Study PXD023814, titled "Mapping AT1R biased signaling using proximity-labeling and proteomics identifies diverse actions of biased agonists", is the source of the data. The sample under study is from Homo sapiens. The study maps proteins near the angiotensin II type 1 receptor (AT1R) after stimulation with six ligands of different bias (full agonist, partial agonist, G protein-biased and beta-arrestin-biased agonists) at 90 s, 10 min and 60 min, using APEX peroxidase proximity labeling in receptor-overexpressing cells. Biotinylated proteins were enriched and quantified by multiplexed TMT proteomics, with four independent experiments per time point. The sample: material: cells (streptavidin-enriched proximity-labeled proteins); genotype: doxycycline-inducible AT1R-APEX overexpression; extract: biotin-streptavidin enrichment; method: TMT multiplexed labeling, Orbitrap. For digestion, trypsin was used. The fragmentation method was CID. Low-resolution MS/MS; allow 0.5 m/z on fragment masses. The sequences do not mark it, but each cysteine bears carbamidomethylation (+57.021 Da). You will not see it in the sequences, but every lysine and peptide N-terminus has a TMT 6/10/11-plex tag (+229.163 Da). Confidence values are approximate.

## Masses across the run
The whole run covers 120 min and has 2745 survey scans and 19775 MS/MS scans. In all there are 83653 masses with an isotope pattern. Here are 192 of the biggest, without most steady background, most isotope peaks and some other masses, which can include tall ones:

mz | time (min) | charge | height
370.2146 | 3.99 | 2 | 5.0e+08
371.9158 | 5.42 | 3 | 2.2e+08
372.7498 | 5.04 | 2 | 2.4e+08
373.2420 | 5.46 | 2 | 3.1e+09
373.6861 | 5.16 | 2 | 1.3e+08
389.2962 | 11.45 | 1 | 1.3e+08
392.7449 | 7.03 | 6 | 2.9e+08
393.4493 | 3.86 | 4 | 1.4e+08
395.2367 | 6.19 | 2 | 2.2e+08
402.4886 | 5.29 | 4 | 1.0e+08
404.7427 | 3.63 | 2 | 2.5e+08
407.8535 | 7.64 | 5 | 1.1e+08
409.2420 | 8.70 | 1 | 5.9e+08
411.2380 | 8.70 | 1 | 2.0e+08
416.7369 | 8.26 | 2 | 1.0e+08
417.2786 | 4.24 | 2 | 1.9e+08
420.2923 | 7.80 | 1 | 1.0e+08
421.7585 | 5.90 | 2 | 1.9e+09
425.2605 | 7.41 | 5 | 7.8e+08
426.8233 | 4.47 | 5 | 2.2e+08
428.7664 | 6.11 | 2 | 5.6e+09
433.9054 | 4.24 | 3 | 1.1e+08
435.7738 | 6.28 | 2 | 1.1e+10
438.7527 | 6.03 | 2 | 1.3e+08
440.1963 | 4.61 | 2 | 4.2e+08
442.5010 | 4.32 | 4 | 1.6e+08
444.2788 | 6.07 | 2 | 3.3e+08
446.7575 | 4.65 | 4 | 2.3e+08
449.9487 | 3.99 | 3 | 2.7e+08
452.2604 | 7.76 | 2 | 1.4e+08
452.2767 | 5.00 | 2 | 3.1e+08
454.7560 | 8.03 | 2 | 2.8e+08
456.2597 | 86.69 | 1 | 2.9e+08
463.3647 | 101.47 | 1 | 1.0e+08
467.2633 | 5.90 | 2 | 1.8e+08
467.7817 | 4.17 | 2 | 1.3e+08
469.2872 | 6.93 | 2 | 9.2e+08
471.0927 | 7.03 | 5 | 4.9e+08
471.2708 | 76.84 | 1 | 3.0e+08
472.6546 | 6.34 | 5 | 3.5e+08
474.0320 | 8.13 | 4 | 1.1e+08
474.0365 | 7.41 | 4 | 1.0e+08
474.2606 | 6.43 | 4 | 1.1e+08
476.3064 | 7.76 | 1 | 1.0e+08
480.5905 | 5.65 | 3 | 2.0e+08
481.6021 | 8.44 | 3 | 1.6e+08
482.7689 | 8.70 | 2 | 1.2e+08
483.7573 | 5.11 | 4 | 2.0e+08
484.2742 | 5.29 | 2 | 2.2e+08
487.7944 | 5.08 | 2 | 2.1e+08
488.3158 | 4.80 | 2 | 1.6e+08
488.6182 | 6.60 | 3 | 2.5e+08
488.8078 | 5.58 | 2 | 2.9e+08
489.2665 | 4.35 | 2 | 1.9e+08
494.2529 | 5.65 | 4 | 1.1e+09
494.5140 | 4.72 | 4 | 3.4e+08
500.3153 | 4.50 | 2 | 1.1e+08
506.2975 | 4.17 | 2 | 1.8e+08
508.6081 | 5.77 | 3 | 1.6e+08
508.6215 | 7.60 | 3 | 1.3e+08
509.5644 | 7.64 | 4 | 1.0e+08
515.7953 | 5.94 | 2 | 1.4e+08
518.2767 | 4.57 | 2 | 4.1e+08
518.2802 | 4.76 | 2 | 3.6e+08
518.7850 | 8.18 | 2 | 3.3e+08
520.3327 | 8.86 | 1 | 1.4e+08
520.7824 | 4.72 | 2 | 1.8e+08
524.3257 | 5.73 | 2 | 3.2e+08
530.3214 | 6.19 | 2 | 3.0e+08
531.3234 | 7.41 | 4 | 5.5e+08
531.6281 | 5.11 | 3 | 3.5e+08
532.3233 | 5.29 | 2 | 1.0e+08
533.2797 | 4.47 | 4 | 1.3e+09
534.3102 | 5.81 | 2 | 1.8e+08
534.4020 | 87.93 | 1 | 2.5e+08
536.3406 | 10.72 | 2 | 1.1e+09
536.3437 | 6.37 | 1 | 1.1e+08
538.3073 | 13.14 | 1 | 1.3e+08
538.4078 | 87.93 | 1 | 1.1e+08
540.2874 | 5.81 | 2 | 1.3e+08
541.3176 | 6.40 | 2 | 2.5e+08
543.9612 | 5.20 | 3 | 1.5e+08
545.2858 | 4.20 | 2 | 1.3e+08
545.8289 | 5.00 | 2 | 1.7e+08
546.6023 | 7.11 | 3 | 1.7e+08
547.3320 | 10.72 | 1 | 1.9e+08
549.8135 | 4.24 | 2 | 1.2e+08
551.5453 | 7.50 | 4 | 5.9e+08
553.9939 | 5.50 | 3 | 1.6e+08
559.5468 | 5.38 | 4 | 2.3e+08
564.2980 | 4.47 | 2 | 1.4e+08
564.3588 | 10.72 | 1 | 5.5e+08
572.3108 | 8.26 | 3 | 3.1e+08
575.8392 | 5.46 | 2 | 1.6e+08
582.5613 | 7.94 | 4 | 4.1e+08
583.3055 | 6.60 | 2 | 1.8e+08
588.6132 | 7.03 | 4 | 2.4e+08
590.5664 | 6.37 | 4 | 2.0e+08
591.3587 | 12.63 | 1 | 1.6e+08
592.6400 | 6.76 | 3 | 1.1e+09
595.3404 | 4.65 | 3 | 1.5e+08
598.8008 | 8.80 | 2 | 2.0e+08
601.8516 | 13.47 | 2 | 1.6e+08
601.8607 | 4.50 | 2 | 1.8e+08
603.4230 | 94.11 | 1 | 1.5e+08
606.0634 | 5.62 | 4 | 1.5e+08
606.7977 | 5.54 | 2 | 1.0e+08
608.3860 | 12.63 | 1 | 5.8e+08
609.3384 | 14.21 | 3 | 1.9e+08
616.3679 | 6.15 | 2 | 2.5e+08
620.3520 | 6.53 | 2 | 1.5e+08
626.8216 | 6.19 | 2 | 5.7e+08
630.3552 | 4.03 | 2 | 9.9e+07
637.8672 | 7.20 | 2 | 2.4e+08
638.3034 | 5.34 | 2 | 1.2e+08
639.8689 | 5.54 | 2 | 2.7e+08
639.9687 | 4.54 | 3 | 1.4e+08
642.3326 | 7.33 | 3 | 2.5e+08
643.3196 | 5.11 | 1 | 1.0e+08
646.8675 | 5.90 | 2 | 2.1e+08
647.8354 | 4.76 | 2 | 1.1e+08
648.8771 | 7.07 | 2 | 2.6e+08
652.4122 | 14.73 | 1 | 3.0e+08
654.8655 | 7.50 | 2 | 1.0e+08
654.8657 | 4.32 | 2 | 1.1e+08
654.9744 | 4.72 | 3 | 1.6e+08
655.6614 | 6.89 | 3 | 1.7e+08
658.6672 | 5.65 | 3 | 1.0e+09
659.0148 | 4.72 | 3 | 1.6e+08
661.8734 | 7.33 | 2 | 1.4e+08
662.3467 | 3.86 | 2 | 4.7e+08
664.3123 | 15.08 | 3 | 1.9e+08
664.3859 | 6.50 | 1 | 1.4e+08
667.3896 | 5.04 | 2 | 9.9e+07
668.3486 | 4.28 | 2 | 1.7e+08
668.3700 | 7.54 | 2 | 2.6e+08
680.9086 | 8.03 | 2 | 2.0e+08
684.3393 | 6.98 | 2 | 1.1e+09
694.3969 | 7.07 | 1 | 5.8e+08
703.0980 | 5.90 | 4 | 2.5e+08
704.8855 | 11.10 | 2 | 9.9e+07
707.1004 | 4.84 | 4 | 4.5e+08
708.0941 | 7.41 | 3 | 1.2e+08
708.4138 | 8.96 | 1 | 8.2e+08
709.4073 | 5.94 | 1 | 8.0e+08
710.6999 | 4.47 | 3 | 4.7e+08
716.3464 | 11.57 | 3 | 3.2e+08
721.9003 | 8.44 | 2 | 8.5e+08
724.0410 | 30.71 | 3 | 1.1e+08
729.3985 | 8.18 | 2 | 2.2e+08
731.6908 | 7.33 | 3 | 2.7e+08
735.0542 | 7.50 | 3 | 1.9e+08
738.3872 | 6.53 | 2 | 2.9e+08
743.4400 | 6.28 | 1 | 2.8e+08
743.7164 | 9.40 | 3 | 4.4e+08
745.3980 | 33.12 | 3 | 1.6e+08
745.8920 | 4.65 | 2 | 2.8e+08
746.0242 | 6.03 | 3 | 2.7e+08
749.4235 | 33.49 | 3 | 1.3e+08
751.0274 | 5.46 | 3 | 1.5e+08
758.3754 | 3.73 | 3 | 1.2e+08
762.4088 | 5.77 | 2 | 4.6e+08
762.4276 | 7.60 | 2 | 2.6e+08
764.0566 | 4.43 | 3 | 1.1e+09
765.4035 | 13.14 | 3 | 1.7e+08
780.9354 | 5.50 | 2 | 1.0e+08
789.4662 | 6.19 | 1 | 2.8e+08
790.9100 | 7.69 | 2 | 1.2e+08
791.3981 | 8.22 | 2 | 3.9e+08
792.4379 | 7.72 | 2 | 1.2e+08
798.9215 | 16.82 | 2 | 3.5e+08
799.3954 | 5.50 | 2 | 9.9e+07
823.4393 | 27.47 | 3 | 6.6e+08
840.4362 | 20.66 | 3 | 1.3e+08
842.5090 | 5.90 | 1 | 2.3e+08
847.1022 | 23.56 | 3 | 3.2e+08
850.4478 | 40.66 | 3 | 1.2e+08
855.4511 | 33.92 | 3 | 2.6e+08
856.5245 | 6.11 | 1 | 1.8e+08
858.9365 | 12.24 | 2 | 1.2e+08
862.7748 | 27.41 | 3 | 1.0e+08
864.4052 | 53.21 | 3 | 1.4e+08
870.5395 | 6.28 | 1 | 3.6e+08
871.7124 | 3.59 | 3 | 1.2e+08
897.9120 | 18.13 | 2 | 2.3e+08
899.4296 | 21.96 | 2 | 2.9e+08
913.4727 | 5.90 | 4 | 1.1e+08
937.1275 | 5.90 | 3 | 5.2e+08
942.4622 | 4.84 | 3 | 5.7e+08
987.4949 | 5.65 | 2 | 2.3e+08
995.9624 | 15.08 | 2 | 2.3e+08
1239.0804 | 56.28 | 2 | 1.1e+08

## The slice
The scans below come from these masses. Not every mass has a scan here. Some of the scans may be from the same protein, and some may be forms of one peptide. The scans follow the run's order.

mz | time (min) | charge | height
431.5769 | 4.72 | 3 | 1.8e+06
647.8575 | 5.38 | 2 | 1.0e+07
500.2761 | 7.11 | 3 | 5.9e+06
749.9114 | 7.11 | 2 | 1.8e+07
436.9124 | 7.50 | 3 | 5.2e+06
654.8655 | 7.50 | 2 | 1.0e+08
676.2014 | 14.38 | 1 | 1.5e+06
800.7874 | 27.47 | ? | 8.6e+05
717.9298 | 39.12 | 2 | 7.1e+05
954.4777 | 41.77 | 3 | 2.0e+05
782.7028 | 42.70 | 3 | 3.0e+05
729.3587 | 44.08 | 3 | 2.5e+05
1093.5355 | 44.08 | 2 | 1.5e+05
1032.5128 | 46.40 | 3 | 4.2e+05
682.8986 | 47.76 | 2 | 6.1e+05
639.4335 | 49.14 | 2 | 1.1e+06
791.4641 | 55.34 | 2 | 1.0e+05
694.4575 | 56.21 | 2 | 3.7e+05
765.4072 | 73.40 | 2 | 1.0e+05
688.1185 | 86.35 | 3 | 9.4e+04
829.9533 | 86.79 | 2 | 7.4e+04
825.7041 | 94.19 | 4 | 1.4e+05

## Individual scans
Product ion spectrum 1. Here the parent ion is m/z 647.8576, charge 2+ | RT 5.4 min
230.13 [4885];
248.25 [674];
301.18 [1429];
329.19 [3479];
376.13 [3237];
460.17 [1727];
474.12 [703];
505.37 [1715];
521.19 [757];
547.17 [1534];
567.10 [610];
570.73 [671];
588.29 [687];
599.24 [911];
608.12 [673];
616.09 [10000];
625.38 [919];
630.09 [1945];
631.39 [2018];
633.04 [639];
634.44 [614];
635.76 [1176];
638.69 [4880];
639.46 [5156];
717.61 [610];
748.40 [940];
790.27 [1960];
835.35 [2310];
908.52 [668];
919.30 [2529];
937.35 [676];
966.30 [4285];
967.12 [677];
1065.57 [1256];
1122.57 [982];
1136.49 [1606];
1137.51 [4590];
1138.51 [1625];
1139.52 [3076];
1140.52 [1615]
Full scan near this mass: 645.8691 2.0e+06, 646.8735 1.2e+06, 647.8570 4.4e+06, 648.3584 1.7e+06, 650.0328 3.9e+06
Ions assigned: 376.13: y1; 505.37: y2; 634.44: y3; 748.40: y4; 835.35: y5; 966.30: y6; 329.19: b1; 460.17: b2; 547.17: b3; 790.27: b5; 919.30: b6; 301.18: a1; 638.69: precursor-H2O++; 967.12: y6 13C
Putative peptide: VMSNEEK
ID confidence: 0.99
Alternative assignments: nothing close
Protein: Serine/threonine-protein kinase TAO1 (TAOK1, Q7L7X3)

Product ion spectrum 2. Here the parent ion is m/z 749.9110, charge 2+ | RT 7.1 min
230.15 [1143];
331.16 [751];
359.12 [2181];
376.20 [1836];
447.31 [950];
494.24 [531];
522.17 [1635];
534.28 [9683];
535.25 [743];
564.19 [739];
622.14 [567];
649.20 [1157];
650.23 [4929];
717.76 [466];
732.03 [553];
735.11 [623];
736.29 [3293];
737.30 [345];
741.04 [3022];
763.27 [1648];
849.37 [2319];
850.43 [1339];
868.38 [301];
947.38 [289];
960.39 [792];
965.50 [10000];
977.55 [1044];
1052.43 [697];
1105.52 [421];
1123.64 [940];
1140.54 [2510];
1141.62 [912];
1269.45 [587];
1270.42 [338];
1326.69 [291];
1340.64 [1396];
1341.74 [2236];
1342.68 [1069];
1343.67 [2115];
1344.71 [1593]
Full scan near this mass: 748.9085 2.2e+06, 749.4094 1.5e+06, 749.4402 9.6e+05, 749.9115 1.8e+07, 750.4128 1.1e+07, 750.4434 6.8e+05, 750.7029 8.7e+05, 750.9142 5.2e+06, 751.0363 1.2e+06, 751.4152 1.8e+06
Ions assigned: 376.20: y1; 447.31: y2; 534.28: y3; 649.20: y4; 736.29: y5; 849.37: y6; 977.55: y7; 1140.54: y8; 359.12: b1; 522.17: b2; 650.23: b3; 763.27: b4; 965.50: b6; 1052.43: b7; 960.39: y7-NH3; 947.38: b6-H2O; 1105.52: b8-H2O; 331.16: a1; 494.24: a2; 622.14: a3; 1123.64: b8 or y8-NH3; 741.04: precursor-H2O++; 535.25: y3 13C; 737.30: y5 13C; 1141.62: y8 13C
Putative peptide: EYQLSDSAK
ID confidence: 0.99
Alternative assignments: nothing close
Protein: Guanine nucleotide-binding protein subunit alpha-11 (GNA11, P29992) (or a close relative)

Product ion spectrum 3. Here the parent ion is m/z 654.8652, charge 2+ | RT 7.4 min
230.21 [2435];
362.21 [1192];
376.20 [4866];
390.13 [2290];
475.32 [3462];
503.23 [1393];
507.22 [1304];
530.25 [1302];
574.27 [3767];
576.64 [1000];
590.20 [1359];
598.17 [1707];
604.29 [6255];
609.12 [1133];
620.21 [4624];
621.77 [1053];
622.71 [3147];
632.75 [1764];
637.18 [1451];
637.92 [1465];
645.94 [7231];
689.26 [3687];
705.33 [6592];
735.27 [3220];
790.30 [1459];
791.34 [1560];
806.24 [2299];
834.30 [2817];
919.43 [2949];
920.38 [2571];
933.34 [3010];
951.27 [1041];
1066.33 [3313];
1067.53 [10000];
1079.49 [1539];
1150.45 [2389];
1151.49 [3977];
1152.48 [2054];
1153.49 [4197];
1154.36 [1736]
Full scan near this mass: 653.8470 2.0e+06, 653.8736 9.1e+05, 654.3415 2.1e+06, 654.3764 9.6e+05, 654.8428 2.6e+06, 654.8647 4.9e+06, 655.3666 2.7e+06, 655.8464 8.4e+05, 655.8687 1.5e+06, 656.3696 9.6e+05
Ions assigned: 376.20: y1; 475.32: y2; 604.29: y3; 919.43: y6; 390.13: b1; 503.23: b2; 590.20: b3; 705.33: b4; 834.30: b5; 933.34: b6; 362.21: a1; 806.24: y5 or a5; 645.94: precursor-H2O++
Putative peptide: CLSDEVK
ID confidence: 0.99
Alternative assignments: nothing close
Protein: Guanine nucleotide-binding protein subunit alpha-11 (GNA11, P29992)

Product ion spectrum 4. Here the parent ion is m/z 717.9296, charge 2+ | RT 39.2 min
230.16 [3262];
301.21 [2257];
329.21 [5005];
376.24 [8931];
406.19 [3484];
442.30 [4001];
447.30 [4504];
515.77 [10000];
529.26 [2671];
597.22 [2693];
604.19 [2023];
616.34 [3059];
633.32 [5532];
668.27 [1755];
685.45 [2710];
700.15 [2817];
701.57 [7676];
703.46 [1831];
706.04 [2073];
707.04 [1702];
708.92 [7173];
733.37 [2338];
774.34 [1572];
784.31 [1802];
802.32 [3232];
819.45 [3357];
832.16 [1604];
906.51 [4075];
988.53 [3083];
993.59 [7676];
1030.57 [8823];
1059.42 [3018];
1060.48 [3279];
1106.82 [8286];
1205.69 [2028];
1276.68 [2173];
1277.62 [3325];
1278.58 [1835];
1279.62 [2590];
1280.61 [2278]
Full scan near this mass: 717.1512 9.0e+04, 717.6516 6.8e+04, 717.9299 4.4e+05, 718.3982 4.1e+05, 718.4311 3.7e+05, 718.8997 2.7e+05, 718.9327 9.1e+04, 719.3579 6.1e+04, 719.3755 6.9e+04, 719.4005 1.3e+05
Ions assigned: 376.24: y1; 447.30: y2; 633.32: y3; 819.45: y4; 906.51: y5; 993.59: y6; 329.21: b1; 442.30: b2; 529.26: b3; 616.34: b4; 802.32: b5; 988.53: b6; 1059.42: b7; 784.31: b5-H2O; 301.21: a1; 708.92: precursor-H2O++
Putative peptide: VLSSWWAK
ID confidence: 0.99
Alternative assignments: nothing close
Protein: DnaJ homolog subfamily C member 5 (DNAJC5, Q9H3Z4)

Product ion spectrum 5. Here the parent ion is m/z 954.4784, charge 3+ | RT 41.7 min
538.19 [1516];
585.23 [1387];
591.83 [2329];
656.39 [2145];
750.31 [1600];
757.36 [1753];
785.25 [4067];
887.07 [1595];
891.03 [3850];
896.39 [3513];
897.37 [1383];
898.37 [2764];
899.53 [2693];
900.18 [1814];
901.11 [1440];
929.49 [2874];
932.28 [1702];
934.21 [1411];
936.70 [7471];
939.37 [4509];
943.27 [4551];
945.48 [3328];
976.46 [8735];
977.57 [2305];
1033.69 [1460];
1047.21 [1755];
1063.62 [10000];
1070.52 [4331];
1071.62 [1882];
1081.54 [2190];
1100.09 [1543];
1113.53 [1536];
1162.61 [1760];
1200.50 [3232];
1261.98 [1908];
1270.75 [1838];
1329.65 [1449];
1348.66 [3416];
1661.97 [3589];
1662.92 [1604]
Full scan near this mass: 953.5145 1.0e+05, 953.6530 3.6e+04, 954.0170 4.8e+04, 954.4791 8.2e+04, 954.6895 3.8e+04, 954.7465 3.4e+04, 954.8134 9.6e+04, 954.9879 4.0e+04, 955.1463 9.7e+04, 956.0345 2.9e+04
Ions assigned: 538.19: y4; 750.31: y6; 976.46: y8; 1063.62: y9; 1200.50: y10; 1329.65: y11; 896.39: y15++; 585.23: b3; 656.39: b4; 785.25: b5; 898.37: b6; 1070.52: b8; 1348.66: b10; 1661.97: b13; 900.18: b14++; 943.27: b15++; 1113.53: b18++; 1162.61: b19++; 1270.75: b21++; 891.03: b14-H2O++; 757.36: y13++ or a5; 1261.98: b21-H2O++ or b21-NH3++; 977.57: y8 13C; 1071.62: b8 13C; 1662.92: b13 13C
Putative peptide: NLQAELGDYDLAEHSPELVSEFR
ID confidence: 0.99
Alternative assignments: nothing close
Protein: Band 4.1-like protein 5 (EPB41L5, Q9HCM4)

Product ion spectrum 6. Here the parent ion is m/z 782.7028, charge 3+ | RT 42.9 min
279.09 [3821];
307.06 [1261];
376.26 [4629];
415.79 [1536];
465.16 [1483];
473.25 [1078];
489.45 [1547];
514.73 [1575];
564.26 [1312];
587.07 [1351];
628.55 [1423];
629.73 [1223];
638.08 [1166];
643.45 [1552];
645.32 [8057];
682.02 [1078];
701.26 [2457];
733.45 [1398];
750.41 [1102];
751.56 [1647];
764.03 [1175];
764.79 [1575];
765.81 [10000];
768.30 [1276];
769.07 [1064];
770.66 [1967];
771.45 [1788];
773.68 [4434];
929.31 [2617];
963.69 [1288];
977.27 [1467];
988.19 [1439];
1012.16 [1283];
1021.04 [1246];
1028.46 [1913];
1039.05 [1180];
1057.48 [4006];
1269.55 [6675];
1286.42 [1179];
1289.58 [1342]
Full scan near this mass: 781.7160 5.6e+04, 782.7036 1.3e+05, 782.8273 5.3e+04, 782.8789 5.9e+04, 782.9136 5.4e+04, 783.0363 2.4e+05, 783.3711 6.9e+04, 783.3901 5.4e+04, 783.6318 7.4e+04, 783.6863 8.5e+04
Ions assigned: 307.06: y2; 682.02: y5; 1057.48: y8; 415.79: b6++; 929.31: b7; 1028.46: b8; 1289.58: b10; 645.32: b4 or b10++
Putative peptide: DTAQQGVVNFPYDDFIQC
ID confidence: 0.90
Alternative assignments: nothing close
Protein: Sorcin (SRI, P30626)

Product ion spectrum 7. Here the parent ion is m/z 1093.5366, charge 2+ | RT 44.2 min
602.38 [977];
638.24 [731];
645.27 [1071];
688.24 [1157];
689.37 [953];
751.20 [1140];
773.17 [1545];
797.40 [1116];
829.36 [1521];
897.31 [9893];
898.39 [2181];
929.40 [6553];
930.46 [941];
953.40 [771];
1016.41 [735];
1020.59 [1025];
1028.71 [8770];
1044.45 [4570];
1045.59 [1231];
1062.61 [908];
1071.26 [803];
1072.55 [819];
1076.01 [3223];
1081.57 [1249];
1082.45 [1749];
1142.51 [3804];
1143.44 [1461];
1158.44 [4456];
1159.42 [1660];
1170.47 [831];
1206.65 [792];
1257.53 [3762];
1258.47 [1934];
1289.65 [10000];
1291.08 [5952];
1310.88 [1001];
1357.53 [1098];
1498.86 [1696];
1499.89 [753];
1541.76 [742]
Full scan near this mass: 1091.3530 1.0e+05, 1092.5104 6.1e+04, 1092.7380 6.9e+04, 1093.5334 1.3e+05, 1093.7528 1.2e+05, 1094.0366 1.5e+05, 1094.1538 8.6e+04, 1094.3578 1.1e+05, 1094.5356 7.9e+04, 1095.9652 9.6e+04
Compared with scan 6, the neutral mass is about 160.03 Da lighter. The peaks in common include that scan's b7 and b10. Moved by the same mass: scan 6's y8 to 897.31 (y7 here).
Ions assigned: 897.31: y7; 1044.45: y8; 1158.44: y9; 1257.53: y10; 1541.76: y13; 645.27: b4; 929.40: b7; 1142.51: b9; 1289.65: b10; 898.39: y7 13C; 930.46: b7 13C; 1045.59: y8 13C; 1143.44: b9 13C; 1159.42: y9 13C; 1258.47: y10 13C
Putative peptide: DTAQQGVVNFPYDDFIQ
ID confidence: 0.90
Alternative assignments: nothing close
Protein: Sorcin (SRI, P30626)

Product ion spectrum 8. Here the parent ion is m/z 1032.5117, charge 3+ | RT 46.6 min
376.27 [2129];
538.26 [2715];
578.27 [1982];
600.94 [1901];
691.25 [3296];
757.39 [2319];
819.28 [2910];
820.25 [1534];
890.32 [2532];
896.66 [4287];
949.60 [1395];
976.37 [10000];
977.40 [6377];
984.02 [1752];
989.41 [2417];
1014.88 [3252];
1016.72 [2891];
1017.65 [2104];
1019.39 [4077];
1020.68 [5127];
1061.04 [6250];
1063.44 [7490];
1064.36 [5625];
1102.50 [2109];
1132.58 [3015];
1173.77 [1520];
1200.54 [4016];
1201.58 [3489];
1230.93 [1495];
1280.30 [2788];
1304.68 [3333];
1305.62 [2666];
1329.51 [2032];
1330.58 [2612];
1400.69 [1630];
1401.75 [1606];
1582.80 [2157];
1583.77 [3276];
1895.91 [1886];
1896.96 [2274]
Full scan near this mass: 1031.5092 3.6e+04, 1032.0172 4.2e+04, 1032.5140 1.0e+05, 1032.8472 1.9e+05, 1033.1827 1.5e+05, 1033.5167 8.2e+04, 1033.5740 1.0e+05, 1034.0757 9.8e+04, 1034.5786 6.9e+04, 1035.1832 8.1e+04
Against scan 5, this peptide measures about 234.10 Da heavier. Shared peaks include that scan's y4, y8, y9, y10, y11 and y15++. Moved by the same mass: scan 5's b3 to 819.28 (b5 here), b4 to 890.32 (b6 here), b5 to 1019.39 (b7 here), b6 to 1132.58 (b8 here), b8 to 1304.68 (b10 here).
Ions assigned: 538.26: y4; 976.37: y8; 1063.44: y9; 1200.54: y10; 600.94: y10++; 1329.51: y11; 1400.69: y12; 757.39: y13++; 896.66: y15++; 578.27: b3; 691.25: b4; 819.28: b5; 890.32: b6; 1019.39: b7; 1132.58: b8; 1304.68: b10; 1582.80: b12; 1895.91: b15; 1016.72: b16++; 1173.77: b19++; 820.25: b5 13C; 977.40: y8 13C; 1064.36: y9 13C; 1201.58: y10 13C; 1305.62: b10 13C; 1401.75: y12 13C; 1896.96: b15 13C
Putative peptide: AYNLQAELGDYDLAEHSPELVSEFR
ID confidence: 0.99
Alternative assignments: nothing close
Protein: Band 4.1-like protein 5 (EPB41L5, Q9HCM4)

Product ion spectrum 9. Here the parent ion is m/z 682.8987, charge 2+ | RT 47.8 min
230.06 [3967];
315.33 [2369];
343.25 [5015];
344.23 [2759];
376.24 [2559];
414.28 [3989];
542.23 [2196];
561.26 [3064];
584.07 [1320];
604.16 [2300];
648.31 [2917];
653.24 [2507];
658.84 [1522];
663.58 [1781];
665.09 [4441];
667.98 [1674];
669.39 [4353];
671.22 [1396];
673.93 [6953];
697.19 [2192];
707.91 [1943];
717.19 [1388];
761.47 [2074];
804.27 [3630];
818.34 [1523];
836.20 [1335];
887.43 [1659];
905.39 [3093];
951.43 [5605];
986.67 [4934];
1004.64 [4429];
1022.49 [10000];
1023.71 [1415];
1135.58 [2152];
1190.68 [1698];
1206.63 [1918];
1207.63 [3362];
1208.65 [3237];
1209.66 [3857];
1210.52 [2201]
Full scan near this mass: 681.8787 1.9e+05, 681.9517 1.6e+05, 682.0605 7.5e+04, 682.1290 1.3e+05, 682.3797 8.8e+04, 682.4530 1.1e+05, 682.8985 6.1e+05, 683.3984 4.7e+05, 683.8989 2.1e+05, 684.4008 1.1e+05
Ions assigned: 604.16: y5; 717.19: y6; 804.27: y7; 951.43: y8; 1022.49: y9; 343.25: b1; 414.28: b2; 561.26: b3; 648.31: b4; 761.47: b5; 818.34: b6; 905.39: b7; 1004.64: b8; 1190.68: b9; 887.43: b7-H2O; 315.33: a1; 673.93: precursor-H2O++
Putative peptide: LAFSLGSVWR
ID confidence: 0.99
Alternative assignments: nothing close
Protein: Retinal dehydrogenase 2 (ALDH1A2, O94788)

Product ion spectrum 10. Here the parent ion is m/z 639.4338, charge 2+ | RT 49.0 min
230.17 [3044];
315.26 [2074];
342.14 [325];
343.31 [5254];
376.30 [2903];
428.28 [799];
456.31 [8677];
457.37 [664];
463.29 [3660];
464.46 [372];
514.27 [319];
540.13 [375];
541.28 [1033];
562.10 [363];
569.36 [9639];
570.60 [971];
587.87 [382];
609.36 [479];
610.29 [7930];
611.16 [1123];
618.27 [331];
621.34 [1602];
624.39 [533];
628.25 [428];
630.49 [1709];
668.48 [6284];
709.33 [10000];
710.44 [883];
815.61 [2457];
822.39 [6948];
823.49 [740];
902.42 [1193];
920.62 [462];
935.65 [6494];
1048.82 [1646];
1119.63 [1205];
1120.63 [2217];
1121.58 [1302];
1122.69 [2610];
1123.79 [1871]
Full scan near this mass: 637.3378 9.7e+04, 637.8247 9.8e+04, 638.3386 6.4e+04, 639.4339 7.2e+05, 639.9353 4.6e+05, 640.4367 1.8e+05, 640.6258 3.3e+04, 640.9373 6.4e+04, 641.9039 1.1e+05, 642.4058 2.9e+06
Ions assigned: 376.30: y1; 463.29: y2; 610.29: y3; 709.33: y4; 822.39: y5; 935.65: y6; 343.31: b1; 456.31: b2; 569.36: b3; 668.48: b4; 815.61: b5; 902.42: b6; 315.26: a1; 428.28: a2; 541.28: a3; 630.49: precursor-H2O++; 457.37: b2 13C; 464.46: y2 13C; 611.16: y3 13C; 710.44: y4 13C; 823.49: y5 13C
Putative peptide: LLIVFSK
ID confidence: 0.99
Alternative assignments: nothing close
Protein: Transforming protein RhoA (RHOA, P61586) (or a close relative)

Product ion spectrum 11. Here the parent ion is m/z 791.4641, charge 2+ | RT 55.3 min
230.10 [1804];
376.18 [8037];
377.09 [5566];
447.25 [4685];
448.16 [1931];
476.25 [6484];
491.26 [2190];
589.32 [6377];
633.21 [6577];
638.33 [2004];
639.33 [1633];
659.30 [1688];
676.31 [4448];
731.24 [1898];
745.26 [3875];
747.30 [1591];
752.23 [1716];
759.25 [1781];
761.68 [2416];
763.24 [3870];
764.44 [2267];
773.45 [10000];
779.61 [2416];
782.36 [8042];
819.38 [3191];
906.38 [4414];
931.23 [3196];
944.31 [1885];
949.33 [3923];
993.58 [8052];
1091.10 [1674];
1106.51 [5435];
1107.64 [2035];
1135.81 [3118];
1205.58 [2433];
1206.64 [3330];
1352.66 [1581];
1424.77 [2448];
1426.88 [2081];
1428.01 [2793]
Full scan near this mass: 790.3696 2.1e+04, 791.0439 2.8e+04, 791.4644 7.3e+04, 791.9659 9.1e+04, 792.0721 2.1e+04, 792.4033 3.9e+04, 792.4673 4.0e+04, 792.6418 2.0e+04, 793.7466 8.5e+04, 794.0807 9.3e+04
Against scan 4, this peptide measures about 147.07 Da heavier. Recurring here: that scan's y1, y2, y3, y4, y5 and y6. Shifted by that mass: that scan's b1 to 476.25 (b2 here), b2 to 589.32 (b3 here), b3 to 676.31 (b4 here), b4 to 763.24 (b5 here), b5 to 949.33 (b6 here).
Ions assigned: 376.18: y1; 447.25: y2; 633.21: y3; 819.38: y4; 906.38: y5; 993.58: y6; 1106.51: y7; 1205.58: y8; 476.25: b2; 589.32: b3; 676.31: b4; 763.24: b5; 949.33: b6; 1206.64: b8; 659.30: b4-NH3; 745.26: b5-H2O; 782.36: precursor-H2O++; 1107.64: y7 13C
Putative peptide: FVLSSWWAK
ID confidence: 0.99
Alternative assignments: nothing close
Protein: DnaJ homolog subfamily C member 5 (DNAJC5, Q9H3Z4)

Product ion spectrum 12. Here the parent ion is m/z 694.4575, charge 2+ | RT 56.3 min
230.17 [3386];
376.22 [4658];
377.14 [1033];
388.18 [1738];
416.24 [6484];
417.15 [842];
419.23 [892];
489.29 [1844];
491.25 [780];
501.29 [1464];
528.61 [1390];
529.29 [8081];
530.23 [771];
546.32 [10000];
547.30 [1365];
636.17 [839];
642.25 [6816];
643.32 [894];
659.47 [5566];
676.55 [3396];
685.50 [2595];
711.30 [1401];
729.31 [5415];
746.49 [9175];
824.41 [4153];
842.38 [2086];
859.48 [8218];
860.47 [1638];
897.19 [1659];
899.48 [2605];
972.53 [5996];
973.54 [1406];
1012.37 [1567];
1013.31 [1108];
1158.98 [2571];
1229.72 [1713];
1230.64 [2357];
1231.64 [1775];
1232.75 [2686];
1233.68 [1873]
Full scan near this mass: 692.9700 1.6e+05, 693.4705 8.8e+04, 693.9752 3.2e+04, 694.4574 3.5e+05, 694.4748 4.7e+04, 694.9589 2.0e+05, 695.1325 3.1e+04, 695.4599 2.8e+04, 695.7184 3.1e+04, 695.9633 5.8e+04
Ions assigned: 376.22: y1; 489.29: y2; 546.32: y3; 659.47: y4; 746.49: y5; 859.48: y6; 972.53: y7; 416.24: b1; 529.29: b2; 642.25: b3; 729.31: b4; 842.38: b5; 899.48: b6; 1012.37: b7; 711.30: b4-H2O; 824.41: b5-H2O; 388.18: a1; 501.29: a2; 685.50: precursor-H2O++; 377.14: y1 13C; 417.15: b1 13C; 530.23: b2 13C; 547.30: y3 13C; 643.32: b3 13C; 860.47: y6 13C; 973.54: y7 13C; 1013.31: b7 13C
Putative peptide: WILSIGLK
ID confidence: 0.99
Alternative assignments: nothing close
Protein: Liprin-alpha-1 (PPFIA1, Q13136)

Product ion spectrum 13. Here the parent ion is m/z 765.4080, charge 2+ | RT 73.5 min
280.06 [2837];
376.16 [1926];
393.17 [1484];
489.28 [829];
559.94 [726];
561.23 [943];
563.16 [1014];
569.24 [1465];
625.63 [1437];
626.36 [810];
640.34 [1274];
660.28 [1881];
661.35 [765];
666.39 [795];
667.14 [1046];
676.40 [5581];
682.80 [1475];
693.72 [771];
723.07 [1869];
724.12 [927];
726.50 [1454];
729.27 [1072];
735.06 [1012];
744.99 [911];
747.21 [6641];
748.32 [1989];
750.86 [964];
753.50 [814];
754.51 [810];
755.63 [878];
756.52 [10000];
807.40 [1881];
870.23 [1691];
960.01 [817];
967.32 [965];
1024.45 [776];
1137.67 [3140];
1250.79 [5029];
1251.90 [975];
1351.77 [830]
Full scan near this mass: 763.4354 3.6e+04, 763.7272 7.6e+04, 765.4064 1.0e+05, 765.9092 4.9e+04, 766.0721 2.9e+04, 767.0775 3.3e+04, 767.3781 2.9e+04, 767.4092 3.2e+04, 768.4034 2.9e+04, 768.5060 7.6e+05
Ions assigned: 280.06: y2; 393.17: y3; 563.16: y5; 723.07: y6; 870.23: y7; 561.23: b3; 660.28: b4; 807.40: b5; 967.32: b6; 1024.45: b7; 1137.67: b8; 1250.79: b9; 1351.77: b10; 756.52: precursor-H2O++; 661.35: b4 13C; 724.12: y6 13C; 1251.90: b9 13C
Putative peptide: ALFVFCGLLTC
ID confidence: 0.99
Alternative assignments: nothing close
Protein: DnaJ homolog subfamily C member 5 (DNAJC5, Q9H3Z4)

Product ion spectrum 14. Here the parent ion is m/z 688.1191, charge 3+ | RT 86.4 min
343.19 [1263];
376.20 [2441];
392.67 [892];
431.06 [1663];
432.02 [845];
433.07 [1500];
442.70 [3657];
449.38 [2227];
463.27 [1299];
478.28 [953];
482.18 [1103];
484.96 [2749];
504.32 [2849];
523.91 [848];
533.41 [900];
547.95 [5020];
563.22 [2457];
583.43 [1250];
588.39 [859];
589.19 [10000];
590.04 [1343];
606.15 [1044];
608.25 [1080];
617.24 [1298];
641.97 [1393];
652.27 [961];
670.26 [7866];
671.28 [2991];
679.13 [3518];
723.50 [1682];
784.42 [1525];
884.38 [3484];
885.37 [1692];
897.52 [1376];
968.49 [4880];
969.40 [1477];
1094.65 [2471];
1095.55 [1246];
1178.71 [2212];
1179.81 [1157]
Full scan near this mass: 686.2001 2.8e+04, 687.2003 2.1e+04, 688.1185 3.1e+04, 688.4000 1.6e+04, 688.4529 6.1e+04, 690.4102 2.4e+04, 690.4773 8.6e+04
Ions assigned: 376.20: y1; 504.32: y2; 617.24: y3; 884.38: y6; 442.70: y6++; 1094.65: y8; 547.95: y8++; 583.43: y9++; 343.19: b1; 784.42: b5; 897.52: b6; 449.38: b6++; 968.49: b7; 484.96: b7++; 533.41: b8++; 1178.71: b9; 723.50: b12++; 885.37: y6 13C; 969.40: b7 13C; 1095.55: y8 13C; 1179.81: b9 13C
Putative peptide: LLSQLLAPLPGLLQK
ID confidence: 0.99
Alternative assignments: nothing close
Protein: Protein phosphatase 1 regulatory subunit 15B (PPP1R15B, Q5SWA1)

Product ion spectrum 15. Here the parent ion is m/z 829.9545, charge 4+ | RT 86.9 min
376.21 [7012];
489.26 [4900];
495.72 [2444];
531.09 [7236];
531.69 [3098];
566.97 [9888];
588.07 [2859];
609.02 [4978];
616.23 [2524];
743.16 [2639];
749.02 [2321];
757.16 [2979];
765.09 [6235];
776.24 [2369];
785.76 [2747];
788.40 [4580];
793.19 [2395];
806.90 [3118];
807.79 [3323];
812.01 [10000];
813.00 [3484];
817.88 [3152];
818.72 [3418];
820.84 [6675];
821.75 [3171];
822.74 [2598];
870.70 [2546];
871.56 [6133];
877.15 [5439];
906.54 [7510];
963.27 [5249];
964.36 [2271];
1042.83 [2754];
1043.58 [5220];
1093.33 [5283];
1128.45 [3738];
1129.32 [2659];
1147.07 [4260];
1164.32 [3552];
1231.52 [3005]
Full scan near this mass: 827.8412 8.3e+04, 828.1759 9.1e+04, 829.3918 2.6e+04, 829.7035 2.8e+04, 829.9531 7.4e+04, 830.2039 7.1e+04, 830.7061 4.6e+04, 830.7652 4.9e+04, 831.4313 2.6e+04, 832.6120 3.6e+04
Ions assigned: 609.02: y11++; 765.09: y14++; 906.54: y17++; 963.27: y18++; 1128.45: y21++; 776.24: y22+++; 495.72: b6++; 1231.52: b9; 616.23: b9++; 1043.58: y19++ or b7-H2O
Putative peptide: M[Oxidation]NEEQIAAVCLAVLQALSVLHAQGVIHR selected as M+1
ID confidence: 0.90
Alternative assignments: nothing close
Protein: Serine/threonine-protein kinase PAK 4 (PAK4, O96013)

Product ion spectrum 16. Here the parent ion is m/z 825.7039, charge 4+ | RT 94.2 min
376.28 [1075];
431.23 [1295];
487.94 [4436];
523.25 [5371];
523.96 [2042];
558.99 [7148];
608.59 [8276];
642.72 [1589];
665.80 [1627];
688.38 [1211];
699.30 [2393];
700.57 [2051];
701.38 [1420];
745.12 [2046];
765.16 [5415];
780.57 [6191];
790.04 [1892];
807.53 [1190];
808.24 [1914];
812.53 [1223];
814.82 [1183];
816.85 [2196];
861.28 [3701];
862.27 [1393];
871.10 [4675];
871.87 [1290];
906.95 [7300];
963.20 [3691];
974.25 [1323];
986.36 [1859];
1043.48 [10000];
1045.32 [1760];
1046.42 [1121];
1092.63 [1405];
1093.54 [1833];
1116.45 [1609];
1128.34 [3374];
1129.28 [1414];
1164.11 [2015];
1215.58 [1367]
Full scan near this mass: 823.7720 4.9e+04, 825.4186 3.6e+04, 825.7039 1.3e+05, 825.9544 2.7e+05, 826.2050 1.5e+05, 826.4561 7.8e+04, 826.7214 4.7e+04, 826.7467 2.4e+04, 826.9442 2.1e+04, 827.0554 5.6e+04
Ions assigned: 780.57: y7; 765.16: y14++; 871.10: y16++; 906.95: y17++; 963.20: y18++; 1043.48: y19++; 1092.63: y20++; 1128.34: y21++; 1164.11: y22++; 861.28: b5; 431.23: b5++; 974.25: b6; 1045.32: b7; 523.25: b7++; 1116.45: b8; 1215.58: b9; 688.38: b10++; 986.36: b16++; 812.53: y15-H2O++; 862.27: b5 13C; 1046.42: b7 13C
Putative peptide: MNEEQIAAVCLAVLQALSVLHAQGVIHR
ID confidence: 0.99
Alternative assignments: nothing close
Protein: Serine/threonine-protein kinase PAK 4 (PAK4, O96013)

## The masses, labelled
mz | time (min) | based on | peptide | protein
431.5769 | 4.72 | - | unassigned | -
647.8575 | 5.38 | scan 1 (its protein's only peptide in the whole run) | VMSNEEK | TAOK1 (rests on one peptide)
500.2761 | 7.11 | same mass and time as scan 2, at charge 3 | EYQLSDSAK | GNA11 (or a close relative)
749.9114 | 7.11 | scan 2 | EYQLSDSAK | GNA11 (or a close relative)
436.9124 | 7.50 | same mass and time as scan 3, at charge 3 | CLSDEVK | GNA11
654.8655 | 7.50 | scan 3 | CLSDEVK | GNA11
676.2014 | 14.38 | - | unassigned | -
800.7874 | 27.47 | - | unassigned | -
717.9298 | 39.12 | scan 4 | VLSSWWAK | DNAJC5
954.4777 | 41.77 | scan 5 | NLQAELGDYDLAEHSPELVSEFR | EPB41L5
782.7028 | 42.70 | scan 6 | DTAQQGVVNFPYDDFIQC | SRI
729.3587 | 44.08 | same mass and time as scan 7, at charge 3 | DTAQQGVVNFPYDDFIQ | SRI
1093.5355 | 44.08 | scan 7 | DTAQQGVVNFPYDDFIQ | SRI
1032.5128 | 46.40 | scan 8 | AYNLQAELGDYDLAEHSPELVSEFR | EPB41L5
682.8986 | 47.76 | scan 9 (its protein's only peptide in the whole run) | LAFSLGSVWR | ALDH1A2 (rests on one peptide)
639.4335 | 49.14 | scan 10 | LLIVFSK | RHOA (or a close relative)
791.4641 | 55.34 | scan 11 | FVLSSWWAK | DNAJC5
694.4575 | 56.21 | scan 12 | WILSIGLK | PPFIA1
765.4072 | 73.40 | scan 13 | ALFVFCGLLTC | DNAJC5
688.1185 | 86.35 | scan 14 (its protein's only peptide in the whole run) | LLSQLLAPLPGLLQK | PPP1R15B (rests on one peptide)
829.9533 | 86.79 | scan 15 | M[Oxidation]NEEQIAAVCLAVLQALSVLHAQGVIHR selected as M+1 | PAK4
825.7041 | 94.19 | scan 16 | MNEEQIAAVCLAVLQALSVLHAQGVIHR | PAK4

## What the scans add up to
- Scans 2 and 3: 2 peptides of Guanine nucleotide-binding protein subunit alpha-11 (GNA11, P29992). These scans cover residues 10-16 and 150-158 of its 359 residues. 1 of the peptides could also come from a close relative.
- Scans 4, 11 and 13: 3 peptides of DnaJ homolog subfamily C member 5 (DNAJC5, Q9H3Z4). These scans cover residues 99-118 of its 198 residues.
- Scans 5 and 8: 2 peptides of Band 4.1-like protein 5 (EPB41L5, Q9HCM4). These scans cover residues 164-188 of its 733 residues.
- Scans 6 and 7: 2 peptides of Sorcin (SRI, P30626). These scans cover residues 177-194 of its 198 residues.